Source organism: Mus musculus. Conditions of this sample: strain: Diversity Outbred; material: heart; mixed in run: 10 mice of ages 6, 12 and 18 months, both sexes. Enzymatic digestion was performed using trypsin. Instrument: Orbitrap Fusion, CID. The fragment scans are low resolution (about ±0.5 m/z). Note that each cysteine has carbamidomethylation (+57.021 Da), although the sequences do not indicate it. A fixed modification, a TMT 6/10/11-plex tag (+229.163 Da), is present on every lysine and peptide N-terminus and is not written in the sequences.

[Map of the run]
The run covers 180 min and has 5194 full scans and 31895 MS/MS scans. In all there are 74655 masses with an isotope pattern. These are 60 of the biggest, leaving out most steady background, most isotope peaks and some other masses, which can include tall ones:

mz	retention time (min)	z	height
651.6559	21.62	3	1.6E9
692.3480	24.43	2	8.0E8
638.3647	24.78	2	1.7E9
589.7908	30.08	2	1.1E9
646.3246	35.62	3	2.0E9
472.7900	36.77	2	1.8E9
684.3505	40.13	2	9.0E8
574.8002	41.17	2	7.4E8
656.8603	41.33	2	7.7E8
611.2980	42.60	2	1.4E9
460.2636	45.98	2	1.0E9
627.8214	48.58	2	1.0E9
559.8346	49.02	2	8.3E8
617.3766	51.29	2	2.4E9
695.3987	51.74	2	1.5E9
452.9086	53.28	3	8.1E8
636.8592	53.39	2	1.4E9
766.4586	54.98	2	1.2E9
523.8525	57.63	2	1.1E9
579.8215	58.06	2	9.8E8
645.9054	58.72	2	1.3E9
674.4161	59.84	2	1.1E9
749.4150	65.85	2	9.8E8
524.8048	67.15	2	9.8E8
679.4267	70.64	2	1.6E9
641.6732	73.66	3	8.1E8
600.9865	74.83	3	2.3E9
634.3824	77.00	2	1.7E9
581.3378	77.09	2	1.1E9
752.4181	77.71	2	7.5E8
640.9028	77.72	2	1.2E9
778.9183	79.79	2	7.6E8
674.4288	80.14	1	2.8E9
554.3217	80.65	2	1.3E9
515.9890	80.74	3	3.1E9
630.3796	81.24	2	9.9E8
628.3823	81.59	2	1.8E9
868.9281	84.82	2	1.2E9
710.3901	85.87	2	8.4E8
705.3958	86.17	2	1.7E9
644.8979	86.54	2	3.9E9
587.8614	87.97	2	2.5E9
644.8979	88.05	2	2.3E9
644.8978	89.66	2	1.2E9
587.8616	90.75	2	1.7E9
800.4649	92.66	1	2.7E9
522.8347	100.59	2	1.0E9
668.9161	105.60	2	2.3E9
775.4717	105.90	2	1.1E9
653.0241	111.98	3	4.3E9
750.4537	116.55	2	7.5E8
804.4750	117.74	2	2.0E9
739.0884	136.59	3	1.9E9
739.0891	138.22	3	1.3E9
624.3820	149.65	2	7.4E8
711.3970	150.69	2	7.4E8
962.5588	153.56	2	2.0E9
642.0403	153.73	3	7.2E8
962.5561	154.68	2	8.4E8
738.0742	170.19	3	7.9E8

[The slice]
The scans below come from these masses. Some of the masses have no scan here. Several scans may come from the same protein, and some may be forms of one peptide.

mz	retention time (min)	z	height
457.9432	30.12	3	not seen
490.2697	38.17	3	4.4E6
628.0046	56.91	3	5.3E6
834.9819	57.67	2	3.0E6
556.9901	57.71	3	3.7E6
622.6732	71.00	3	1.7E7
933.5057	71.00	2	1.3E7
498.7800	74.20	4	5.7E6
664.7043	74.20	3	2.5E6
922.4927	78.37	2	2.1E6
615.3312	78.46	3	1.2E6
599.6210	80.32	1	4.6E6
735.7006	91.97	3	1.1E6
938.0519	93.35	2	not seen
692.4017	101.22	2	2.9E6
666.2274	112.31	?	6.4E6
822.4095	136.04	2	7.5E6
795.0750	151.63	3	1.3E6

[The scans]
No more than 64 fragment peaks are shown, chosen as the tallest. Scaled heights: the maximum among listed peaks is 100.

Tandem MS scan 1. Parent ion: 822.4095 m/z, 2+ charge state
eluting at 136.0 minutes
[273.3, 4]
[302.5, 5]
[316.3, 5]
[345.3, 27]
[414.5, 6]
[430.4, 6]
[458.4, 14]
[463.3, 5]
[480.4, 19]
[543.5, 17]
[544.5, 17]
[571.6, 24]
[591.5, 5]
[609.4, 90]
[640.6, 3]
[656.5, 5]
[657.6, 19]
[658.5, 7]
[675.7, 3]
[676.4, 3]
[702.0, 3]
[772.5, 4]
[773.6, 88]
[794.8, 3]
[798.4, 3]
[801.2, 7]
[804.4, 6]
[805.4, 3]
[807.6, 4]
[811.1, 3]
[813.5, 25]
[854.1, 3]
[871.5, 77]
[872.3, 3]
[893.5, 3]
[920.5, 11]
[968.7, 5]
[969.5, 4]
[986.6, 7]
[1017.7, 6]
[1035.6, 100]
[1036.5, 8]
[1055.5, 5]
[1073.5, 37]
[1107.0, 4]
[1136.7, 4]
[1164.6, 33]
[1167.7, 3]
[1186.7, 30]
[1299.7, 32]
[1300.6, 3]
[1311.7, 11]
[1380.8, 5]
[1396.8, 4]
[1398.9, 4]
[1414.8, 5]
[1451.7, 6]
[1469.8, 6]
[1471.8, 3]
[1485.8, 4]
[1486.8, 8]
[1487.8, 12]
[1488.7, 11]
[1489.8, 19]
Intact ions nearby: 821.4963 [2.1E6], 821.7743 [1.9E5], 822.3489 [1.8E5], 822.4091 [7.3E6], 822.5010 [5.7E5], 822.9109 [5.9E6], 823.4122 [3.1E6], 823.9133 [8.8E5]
Fragment annotation: y4 = 480.4, y5 +E = 609.4, y7 +FD = 871.5, y8 +D = 986.6, y9 +S = 1073.5, y10 +L = 1186.7, y11 +L = 1299.7, b1 +D = 345.3, b2 +L = 458.4, b3 +L = 571.6, b4 +S = 658.5, b5 +D = 773.6, b6 +F = 920.5, b7 +D = 1035.6, b8 +E = 1164.6, b9 +F = 1311.7, b10 +S = 1398.9, b11 +A = 1469.8, y3-NH3 = 316.3, y4-NH3 = 463.3, y9-H2O = 1055.5, b7-H2O = 1017.7, b10-H2O = 1380.8, b11-H2O = 1451.7, a2 = 430.4, a3 = 543.5, a8 = 1136.7, p-H2O^2 = 813.5, y7+i = 872.3, b7+i = 1036.5, y11+i = 1300.6
Possible peptides: {"DLLSDFDEFSAR": "confident, 99%"}

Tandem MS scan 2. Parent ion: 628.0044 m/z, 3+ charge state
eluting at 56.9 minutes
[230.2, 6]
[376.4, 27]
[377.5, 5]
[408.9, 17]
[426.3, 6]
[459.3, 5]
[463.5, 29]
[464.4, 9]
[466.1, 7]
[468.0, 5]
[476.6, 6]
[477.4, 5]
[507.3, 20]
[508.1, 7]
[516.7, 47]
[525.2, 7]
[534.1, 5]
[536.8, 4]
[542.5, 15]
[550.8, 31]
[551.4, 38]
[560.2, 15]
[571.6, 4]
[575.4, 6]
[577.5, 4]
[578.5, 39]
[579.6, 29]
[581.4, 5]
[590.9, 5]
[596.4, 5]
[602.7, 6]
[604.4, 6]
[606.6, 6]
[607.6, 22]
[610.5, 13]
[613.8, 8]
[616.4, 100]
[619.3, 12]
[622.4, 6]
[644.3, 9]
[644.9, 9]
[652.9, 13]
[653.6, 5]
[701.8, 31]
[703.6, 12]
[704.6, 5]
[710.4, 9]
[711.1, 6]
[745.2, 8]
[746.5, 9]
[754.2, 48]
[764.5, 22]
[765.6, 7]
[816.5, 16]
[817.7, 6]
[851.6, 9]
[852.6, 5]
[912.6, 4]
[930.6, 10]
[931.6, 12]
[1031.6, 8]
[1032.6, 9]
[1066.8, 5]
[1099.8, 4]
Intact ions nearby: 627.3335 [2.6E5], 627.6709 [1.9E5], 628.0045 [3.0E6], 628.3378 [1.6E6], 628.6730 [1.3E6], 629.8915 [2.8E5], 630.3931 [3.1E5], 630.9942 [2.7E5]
Fragment annotation: y1 +K = 376.4, y2 +S = 463.5, y3 +D = 578.5, y5 +GE = 764.5, y6 +S = 851.6, y6^2 = 426.3, y8^2 +NT = 534.1, b3 +VM[Oxidation]V = 575.4, b4 +Q = 703.6, b5 +I = 816.5, b5^2 = 408.9, b6 +N = 930.6, b6^2 = 466.1, b7 +T = 1031.6, b7^2 = 516.7, b8^2 +S = 560.2, b10^2 +GE = 652.9, b11^2 +D = 710.4, b12^2 +S = 754.2, y5-H2O = 746.5, y9-H2O^2 = 581.4, b7-H2O^2 = 507.3, b8-H2O^2 = 550.8, y1+i = 377.5, y2+i = 464.4, b4+i = 704.6, y5+i = 765.6, y6+i = 852.6
Possible peptides: {"VM[Oxidation]VQINTSGEDSK": "confident, 99%"}

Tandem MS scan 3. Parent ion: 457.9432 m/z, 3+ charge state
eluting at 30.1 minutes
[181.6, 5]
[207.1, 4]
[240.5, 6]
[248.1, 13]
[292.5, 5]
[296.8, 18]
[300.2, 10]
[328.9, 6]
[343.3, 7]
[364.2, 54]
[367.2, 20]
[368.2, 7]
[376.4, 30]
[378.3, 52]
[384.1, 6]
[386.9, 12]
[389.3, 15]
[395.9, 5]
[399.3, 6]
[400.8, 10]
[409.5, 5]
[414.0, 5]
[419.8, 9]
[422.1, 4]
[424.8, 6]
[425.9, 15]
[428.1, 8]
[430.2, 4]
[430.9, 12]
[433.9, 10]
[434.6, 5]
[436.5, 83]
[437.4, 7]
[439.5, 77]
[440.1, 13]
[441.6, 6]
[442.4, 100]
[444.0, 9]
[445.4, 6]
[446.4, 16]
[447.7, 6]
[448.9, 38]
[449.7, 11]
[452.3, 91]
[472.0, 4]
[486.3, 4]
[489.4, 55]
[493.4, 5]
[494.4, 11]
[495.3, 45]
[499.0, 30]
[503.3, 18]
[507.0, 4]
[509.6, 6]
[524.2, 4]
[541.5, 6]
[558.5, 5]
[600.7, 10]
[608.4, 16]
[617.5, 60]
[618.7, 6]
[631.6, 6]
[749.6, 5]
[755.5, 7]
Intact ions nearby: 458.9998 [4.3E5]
Fragment annotation: y1 +K = 376.4, y2 +L = 489.4, y3 +Q = 617.5, y5^2 +PY = 439.5, y6^2 +Q = 503.3, b1 +H = 367.2, b2 +Q = 495.3, b2^2 = 248.1, b3^2 +P = 296.8, b4 +Y = 755.5, b4^2 = 378.3, b5^2 +Q = 442.4, b6^2 +L = 499.0, p-H2O^3 = 452.3, b1+i = 368.2, y3+i = 618.7
Possible peptides: {"HQPYQLK": "confident, 99%"}

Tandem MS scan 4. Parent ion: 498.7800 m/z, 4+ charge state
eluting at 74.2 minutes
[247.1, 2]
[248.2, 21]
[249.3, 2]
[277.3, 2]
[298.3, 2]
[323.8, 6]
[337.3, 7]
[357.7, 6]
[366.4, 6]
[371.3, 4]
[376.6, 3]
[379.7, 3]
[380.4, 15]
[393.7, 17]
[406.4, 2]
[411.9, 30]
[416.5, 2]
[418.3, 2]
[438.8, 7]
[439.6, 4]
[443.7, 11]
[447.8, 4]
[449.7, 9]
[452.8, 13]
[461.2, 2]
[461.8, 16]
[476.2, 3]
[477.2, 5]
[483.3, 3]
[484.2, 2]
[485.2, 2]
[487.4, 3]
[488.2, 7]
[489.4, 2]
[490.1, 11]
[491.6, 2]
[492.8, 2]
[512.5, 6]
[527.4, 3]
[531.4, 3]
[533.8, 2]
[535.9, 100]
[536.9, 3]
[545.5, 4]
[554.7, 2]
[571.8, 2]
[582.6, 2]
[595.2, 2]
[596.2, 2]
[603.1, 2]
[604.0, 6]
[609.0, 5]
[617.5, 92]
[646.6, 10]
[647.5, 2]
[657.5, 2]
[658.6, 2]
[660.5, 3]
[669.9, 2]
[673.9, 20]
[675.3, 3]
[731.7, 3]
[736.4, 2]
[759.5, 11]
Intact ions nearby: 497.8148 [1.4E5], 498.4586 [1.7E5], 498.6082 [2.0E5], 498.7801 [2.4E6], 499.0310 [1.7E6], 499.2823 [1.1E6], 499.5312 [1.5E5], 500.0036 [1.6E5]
Fragment annotation: y4^2 = 393.7, y5^2 +V = 443.7, y7^2 +AN = 535.9, y8^2 +Y = 617.5, y8^3 = 411.9, y9^2 +L = 673.9, y9^3 = 449.7, b2 +TS = 418.3, b3 +L = 531.4, b4 +D = 646.6, b5 +L = 759.5, b5^2 = 380.4, b6^2 +Y = 461.8, b6-H2O^2 = 452.8, b4+i = 647.5
Possible peptides: {"TSLDLYANVIHCK": "confident, 99%"}

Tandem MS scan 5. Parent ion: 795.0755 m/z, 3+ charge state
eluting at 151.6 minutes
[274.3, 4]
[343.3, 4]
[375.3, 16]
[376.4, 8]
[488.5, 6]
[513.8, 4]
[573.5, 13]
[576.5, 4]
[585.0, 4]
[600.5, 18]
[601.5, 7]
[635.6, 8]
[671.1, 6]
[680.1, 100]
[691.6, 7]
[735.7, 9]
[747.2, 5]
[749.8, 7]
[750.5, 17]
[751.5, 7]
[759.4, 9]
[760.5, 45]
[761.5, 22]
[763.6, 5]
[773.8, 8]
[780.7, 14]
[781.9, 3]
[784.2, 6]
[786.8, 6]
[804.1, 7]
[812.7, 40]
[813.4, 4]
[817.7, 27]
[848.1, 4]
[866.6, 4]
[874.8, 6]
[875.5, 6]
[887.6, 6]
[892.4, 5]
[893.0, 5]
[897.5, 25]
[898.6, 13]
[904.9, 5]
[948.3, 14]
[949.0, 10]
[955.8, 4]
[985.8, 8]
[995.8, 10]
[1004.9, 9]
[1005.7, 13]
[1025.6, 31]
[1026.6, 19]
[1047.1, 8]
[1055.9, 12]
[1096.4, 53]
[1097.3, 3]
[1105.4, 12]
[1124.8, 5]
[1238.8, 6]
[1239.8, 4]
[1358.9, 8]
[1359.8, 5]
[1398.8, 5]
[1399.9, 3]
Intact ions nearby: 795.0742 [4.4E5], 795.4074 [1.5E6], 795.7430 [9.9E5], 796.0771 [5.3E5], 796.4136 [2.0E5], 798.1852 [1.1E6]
Fragment annotation: y2 +VR = 274.3, y3 +T = 375.3, y4 +L = 488.5, y5 +F = 635.6, y6 +D = 750.5, y7 +F = 897.5, y8 +Q = 1025.6, y9 +V = 1124.8, y10 +N = 1238.8, y11 +C = 1398.8, y13^2 +PQ = 812.7, y14^2 +C = 892.4, b1 +L = 343.3, b4 +TGV = 600.5, b5 +C = 760.5, b7 +PQ = 985.8, b8^2 +C = 573.5, b10 +NV = 1358.9, b10^2 = 680.1, b12^2 +QF = 817.7, b14^2 +DF = 948.3, b15^2 +L = 1004.9, b16^2 +T = 1055.9, b17^2 +V = 1105.4, b10-H2O^2 = 671.1, b17-H2O^2 = 1096.4, b4+i = 601.5, y6+i = 751.5, b5+i = 761.5, y7+i = 898.6, y8+i = 1026.6, y10+i = 1239.8, b10+i = 1359.8, y11+i = 1399.9
Possible peptides: {"LTGVCPQCNVQFDFLTVR": "confident, 99%"}

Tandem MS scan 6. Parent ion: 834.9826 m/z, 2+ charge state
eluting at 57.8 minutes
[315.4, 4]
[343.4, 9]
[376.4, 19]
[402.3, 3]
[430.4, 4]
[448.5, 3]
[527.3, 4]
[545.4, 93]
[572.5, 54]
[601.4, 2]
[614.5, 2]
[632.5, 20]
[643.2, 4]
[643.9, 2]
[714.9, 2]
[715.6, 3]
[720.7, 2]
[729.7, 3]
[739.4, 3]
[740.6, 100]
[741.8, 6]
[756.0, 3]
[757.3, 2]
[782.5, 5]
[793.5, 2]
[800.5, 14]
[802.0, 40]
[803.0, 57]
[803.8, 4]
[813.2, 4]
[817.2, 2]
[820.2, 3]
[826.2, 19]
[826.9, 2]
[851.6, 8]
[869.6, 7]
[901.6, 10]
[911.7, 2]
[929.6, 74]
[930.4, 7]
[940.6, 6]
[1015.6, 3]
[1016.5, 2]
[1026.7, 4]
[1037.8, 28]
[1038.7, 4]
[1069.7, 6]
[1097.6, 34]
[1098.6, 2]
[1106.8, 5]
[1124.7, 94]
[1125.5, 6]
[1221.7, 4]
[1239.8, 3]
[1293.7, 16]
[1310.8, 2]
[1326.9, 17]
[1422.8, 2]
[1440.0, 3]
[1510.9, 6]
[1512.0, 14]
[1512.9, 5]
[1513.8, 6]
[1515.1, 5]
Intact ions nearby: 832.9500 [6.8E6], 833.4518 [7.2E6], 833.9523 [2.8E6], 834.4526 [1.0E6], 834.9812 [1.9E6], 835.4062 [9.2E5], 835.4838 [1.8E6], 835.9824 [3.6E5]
Fragment annotation: y1 +K = 376.4, y3 +PV = 572.5, y5 +PA = 740.6, y6 +E = 869.6, y7 +A = 940.6, y8 +P = 1037.8, y9 +S = 1124.7, y10 +D = 1239.8, y11 +S = 1326.9, b1 +L = 343.4, b2 +S = 430.4, b3 +D = 545.4, b4 +S = 632.5, b6 +PA = 800.5, b7 +E = 929.6, b8 +P = 1026.7, b9 +A = 1097.6, b11 +PV = 1293.7, y6-H2O = 851.6, y9-H2O = 1106.8, y10-H2O = 1221.7, b3-H2O = 527.3, b4-H2O = 614.5, b6-H2O = 782.5, a1 = 315.4, a7 = 901.6, a9 = 1069.7, p-H2O^2 = 826.2, y5+i = 741.8, b7+i = 930.4, y8+i = 1038.7, b9+i = 1098.6, y9+i = 1125.5
Possible peptides: {"LSDSPAEPAPVK": "confident, 99%"}

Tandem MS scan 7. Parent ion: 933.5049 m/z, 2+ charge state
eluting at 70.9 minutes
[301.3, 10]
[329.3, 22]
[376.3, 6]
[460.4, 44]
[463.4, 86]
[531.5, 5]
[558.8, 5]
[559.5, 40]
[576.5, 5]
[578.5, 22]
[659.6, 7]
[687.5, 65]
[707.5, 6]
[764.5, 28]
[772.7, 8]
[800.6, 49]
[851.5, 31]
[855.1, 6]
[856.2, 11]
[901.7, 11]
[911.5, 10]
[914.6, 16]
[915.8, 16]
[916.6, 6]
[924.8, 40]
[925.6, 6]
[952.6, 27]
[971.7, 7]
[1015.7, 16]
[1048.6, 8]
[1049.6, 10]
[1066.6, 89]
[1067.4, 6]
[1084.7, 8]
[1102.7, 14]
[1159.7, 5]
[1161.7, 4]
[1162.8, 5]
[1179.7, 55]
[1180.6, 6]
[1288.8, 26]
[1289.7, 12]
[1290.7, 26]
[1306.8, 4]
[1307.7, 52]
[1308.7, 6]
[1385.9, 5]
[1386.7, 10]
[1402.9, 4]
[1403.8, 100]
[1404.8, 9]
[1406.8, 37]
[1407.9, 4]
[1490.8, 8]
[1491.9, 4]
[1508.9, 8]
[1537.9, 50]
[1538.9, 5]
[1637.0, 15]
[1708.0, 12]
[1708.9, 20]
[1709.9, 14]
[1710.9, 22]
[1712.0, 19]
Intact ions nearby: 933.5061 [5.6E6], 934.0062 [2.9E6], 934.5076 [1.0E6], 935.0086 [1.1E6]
Compared with scan 2, the neutral mass is about 16.00 Da lighter. The peaks in common include that scan's y1, y2, y3, y5 and y6. Moved by the same mass: that scan's b3 to 559.5, b4 to 687.5, b5 to 800.6, b6 to 914.6, b7 to 1015.7.
Fragment annotation: y1 +K = 376.3, y2 +S = 463.4, y3 +D = 578.5, y4 +E = 707.5, y5 +G = 764.5, y6 +S = 851.5, y7 +T = 952.6, y8 +N = 1066.6, y9 +I = 1179.7, y10 +Q = 1307.7, y11 +V = 1406.8, y12 +M = 1537.9, b1 +V = 329.3, b2 +M = 460.4, b3 +V = 559.5, b4 +Q = 687.5, b5 +I = 800.6, b6 +N = 914.6, b7 +T = 1015.7, b8 +S = 1102.7, b9 +G = 1159.7, b10 +E = 1288.8, b11 +D = 1403.8, b12 +S = 1490.8, y8-H2O = 1048.6, y8-NH3 = 1049.6, y9-H2O = 1161.7, y9-NH3 = 1162.8, y10-NH3 = 1290.7, b8-H2O = 1084.7, b11-H2O = 1385.9, b11-NH3 = 1386.7, a1 = 301.3, a3 = 531.5, a4 = 659.6, a5 = 772.7, p-H2O^2 = 924.8, y8+i = 1067.4, y9+i = 1180.6, y10+i = 1308.7, b11+i = 1404.8, y11+i = 1407.9, b12+i = 1491.9, y12+i = 1538.9
Possible peptides: {"VMVQINTSGEDSK": "confident, 99%"}

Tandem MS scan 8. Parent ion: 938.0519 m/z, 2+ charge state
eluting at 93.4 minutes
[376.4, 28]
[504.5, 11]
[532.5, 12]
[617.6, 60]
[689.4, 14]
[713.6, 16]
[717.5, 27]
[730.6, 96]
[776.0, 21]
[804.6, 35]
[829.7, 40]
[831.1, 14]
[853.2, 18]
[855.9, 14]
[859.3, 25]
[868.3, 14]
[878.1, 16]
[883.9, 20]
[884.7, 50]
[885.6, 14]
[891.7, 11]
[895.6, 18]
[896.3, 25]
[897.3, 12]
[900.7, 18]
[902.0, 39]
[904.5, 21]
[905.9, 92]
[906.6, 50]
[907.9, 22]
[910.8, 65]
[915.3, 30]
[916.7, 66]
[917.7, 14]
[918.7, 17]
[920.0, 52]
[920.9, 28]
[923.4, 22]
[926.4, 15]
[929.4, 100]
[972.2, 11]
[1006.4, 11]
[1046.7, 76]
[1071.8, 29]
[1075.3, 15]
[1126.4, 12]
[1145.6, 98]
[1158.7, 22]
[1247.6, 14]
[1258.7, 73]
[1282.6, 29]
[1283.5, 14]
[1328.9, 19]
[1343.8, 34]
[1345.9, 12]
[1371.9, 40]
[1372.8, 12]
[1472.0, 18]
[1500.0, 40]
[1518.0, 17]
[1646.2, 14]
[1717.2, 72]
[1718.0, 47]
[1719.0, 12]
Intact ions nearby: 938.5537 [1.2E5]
Fragment annotation: y1 +K = 376.4, y2 +Q = 504.5, y3 +L = 617.6, y4 +L = 730.6, y5 +V = 829.7, y7 +EL = 1071.8, y8 +S = 1158.7, y10 +GQ = 1343.8, y11 +Q = 1472.0, b3 +SSQ = 532.5, b5 +GQ = 717.5, b6 +S = 804.6, b8 +EL = 1046.7, b9 +V = 1145.6, b10 +L = 1258.7, b11 +L = 1371.9, b12 +Q = 1500.0, y4-NH3 = 713.6, a5 = 689.4, p-H2O^2 = 929.4, b11+i = 1372.8
Possible peptides: {"SSQGQSELVLLQK": "confident, 99%"}

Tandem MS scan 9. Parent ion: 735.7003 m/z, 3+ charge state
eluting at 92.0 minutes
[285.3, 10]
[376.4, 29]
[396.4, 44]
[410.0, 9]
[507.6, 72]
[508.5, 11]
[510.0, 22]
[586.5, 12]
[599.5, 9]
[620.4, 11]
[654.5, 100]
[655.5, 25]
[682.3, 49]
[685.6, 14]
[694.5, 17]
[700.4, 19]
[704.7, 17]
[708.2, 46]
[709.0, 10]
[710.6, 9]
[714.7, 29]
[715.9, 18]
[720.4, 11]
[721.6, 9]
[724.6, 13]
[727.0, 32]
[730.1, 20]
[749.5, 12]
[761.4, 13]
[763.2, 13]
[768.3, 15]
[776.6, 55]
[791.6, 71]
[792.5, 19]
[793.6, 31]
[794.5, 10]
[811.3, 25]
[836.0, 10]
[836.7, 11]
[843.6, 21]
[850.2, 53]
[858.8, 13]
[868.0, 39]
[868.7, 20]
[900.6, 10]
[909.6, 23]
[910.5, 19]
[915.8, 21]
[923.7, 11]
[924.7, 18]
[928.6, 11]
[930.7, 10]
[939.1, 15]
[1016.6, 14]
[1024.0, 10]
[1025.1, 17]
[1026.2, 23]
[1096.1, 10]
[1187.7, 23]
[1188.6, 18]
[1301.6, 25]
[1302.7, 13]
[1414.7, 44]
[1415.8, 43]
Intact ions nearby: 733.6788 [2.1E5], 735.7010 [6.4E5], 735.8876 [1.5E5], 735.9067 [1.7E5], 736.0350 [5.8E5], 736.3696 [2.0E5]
Fragment annotation: y1 +K = 376.4, y2 +M = 507.6, y3 +F = 654.5, y4 +H = 791.6, y4^2 = 396.4, y6^2 +NI = 510.0, y12^2 = 939.1, b3 +VQE = 586.5, b4 +Y = 749.5, b5 +C = 909.6, b7 +YD = 1187.7, b8 +N = 1301.6, b9 +I = 1414.7, b9^2 = 708.2, b10^2 +H = 776.6, b11^2 +F = 850.2, b12^2 +M = 915.8, p-H2O^3 = 730.1, y2+i = 508.5, y3+i = 655.5, y4+i = 792.5, b7+i = 1188.6, b8+i = 1302.7, b9+i = 1415.8
Possible peptides: {"VQEYCYDNIHFMK": "confident, 99%"}

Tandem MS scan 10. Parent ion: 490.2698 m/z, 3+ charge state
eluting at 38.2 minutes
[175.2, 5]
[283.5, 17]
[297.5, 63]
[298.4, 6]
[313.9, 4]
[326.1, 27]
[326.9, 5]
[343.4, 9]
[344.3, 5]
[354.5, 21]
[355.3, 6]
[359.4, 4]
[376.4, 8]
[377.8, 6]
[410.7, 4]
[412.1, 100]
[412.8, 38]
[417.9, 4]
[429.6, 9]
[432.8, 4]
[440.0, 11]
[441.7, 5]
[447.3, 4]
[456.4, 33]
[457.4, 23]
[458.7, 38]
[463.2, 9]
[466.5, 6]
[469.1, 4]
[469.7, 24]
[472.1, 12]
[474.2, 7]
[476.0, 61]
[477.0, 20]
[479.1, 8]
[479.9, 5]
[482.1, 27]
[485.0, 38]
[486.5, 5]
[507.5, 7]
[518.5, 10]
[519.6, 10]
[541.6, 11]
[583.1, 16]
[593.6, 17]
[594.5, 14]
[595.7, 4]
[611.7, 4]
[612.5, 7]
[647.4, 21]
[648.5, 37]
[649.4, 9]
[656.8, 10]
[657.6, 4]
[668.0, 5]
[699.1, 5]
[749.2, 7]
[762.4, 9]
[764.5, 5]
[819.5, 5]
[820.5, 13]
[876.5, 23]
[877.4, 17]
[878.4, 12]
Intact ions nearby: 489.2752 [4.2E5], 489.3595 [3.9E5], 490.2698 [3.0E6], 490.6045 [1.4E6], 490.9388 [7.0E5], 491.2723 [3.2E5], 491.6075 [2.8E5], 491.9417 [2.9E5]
Fragment annotation: y1 +R = 175.2, y4 +ETL = 518.5, y5 +E = 647.4, y6 +N[Deamidated] = 762.4, y7 +G = 819.5, y8 +G = 876.5, y9^2 +H = 507.5, y10^3 +I = 376.4, b1 +L = 343.4, b2 +I = 456.4, b3 +H = 593.6, b3^2 = 297.5, b4^2 +G = 326.1, b5^2 +G = 354.5, b6^2 +N[Deamidated] = 412.1, b7^2 +E = 476.0, y8+i = 877.4
Possible peptides: {"LIHGGN[Deamidated]EETLR": "fairly confident, 95%"}

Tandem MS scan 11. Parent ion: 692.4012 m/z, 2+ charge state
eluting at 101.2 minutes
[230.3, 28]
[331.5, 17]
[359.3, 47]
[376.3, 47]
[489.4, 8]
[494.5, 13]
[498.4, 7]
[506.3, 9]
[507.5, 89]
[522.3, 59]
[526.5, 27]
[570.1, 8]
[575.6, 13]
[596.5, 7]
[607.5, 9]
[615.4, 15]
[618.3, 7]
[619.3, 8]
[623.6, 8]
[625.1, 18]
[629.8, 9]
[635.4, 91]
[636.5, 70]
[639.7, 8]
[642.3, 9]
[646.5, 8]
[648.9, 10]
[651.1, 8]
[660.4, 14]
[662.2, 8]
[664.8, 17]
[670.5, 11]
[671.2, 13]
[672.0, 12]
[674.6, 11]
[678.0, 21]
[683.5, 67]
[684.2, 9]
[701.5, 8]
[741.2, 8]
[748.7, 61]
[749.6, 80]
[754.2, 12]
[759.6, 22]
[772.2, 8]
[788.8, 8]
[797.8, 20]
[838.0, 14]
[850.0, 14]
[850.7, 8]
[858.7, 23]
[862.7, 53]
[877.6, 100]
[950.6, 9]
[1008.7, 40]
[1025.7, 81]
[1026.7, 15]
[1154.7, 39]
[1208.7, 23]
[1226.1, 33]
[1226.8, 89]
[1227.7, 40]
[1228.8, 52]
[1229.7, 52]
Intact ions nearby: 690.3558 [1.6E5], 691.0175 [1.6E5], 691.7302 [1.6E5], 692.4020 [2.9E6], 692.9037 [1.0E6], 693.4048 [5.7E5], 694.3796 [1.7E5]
Fragment annotation: y1 +K = 376.3, y2 +M = 507.5, y4 +LE = 749.6, y5 +L = 862.7, y6 +Y = 1025.7, b1 +E = 359.3, b2 +Y = 522.3, b3 +L = 635.4, b4 +L = 748.7, b5 +E = 877.6, b6 +M = 1008.7, y2-H2O = 489.4, y3-NH3 = 619.3, a1 = 331.5, a2 = 494.5, a3 = 607.5, p-H2O^2 = 683.5, y6+i = 1026.7
Possible peptides: {"EYLLEMK": "confident, 99%"}

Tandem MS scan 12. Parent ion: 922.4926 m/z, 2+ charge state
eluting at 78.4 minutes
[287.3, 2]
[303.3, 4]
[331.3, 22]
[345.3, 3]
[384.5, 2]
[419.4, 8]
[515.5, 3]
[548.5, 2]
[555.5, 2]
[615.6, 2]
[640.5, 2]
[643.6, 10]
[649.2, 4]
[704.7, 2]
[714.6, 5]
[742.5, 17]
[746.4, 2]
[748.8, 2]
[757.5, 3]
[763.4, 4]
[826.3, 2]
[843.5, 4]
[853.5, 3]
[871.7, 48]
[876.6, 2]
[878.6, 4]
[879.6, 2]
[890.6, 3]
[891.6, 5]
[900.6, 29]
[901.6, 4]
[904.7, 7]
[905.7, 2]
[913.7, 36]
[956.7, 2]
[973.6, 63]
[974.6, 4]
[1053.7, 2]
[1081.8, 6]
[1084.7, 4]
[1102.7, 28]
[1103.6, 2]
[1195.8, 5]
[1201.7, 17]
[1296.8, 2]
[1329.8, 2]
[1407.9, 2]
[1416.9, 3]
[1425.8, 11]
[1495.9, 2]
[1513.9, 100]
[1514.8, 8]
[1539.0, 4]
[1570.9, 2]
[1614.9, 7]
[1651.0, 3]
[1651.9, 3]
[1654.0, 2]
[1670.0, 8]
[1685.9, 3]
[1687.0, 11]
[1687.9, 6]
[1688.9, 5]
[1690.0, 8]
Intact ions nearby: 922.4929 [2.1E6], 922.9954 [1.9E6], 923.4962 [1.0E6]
Fragment annotation: y3 +IMR = 419.4, y4 +E = 548.5, y6 +NT = 763.4, y7 +L = 876.6, y8 +P = 973.6, y9 +E = 1102.7, y10 +V = 1201.7, y11 +Q = 1329.8, y12 +S = 1416.9, y13 +P = 1513.9, y13^2 = 757.5, b1 +T = 331.3, b3 +PS = 515.5, b4 +Q = 643.6, b5 +V = 742.5, b6 +E = 871.7, b8 +PL = 1081.8, b9 +N = 1195.8, b10 +T = 1296.8, b11 +E = 1425.8, b12 +I = 1539.0, b13 +M = 1670.0, y8-NH3 = 956.7, y9-H2O = 1084.7, y13-H2O = 1495.9, b6-H2O = 853.5, b11-H2O = 1407.9, a1 = 303.3, a5 = 714.6, a6 = 843.5, p-H2O^2 = 913.7, y8+i = 974.6, y9+i = 1103.6, y13+i = 1514.8
Possible peptides: {"TPSQVEPLNTEIMR": "confident, 99%"}

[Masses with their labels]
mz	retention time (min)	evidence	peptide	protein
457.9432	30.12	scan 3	HQPYQLK	Synpo2l
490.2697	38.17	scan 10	LIHGGN[Deamidated]EETLR	Cpt2
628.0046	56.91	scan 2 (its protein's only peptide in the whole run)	VM[Oxidation]VQINTSGEDSK	Plpbp (rests on one peptide)
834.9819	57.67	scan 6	LSDSPAEPAPVK	Synpo2l
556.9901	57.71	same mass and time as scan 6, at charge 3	LSDSPAEPAPVK	Synpo2l
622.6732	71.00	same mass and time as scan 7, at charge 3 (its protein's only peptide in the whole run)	VMVQINTSGEDSK	Plpbp (rests on one peptide)
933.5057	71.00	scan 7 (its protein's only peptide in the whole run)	VMVQINTSGEDSK	Plpbp (rests on one peptide)
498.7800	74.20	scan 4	TSLDLYANVIHCK	Idh3g
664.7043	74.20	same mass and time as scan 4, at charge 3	TSLDLYANVIHCK	Idh3g
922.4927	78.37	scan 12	TPSQVEPLNTEIMR	Abca8a (or a close relative)
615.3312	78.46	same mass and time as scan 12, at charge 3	TPSQVEPLNTEIMR	Abca8a (or a close relative)
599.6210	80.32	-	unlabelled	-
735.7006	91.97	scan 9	VQEYCYDNIHFMK	Bzw2
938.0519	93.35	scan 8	SSQGQSELVLLQK	Bzw2
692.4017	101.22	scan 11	EYLLEMK	Abca8a
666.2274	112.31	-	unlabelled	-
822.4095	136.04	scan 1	DLLSDFDEFSAR	Adss1
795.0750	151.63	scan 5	LTGVCPQCNVQFDFLTVR	Abca8a

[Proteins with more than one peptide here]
- Scans 3 and 6: 2 peptides of Synaptopodin 2-like protein (Synpo2l, Q8BWB1). These scans cover residues 174-185 and 852-858 of its 975 residues.
- Scans 5, 11 and 12: 3 peptides of ABC-type organic anion transporter ABCA8A (Abca8a, Q8K442). These scans cover residues 557-574, 1511-1517 and 1520-1533 of its 1620 residues. 1 of the peptides could also come from a close relative.
- Scans 8 and 9: 2 peptides of eIF5-mimic protein 1 (Bzw2, Q91VK1). These scans cover residues 333-358 of its 419 residues.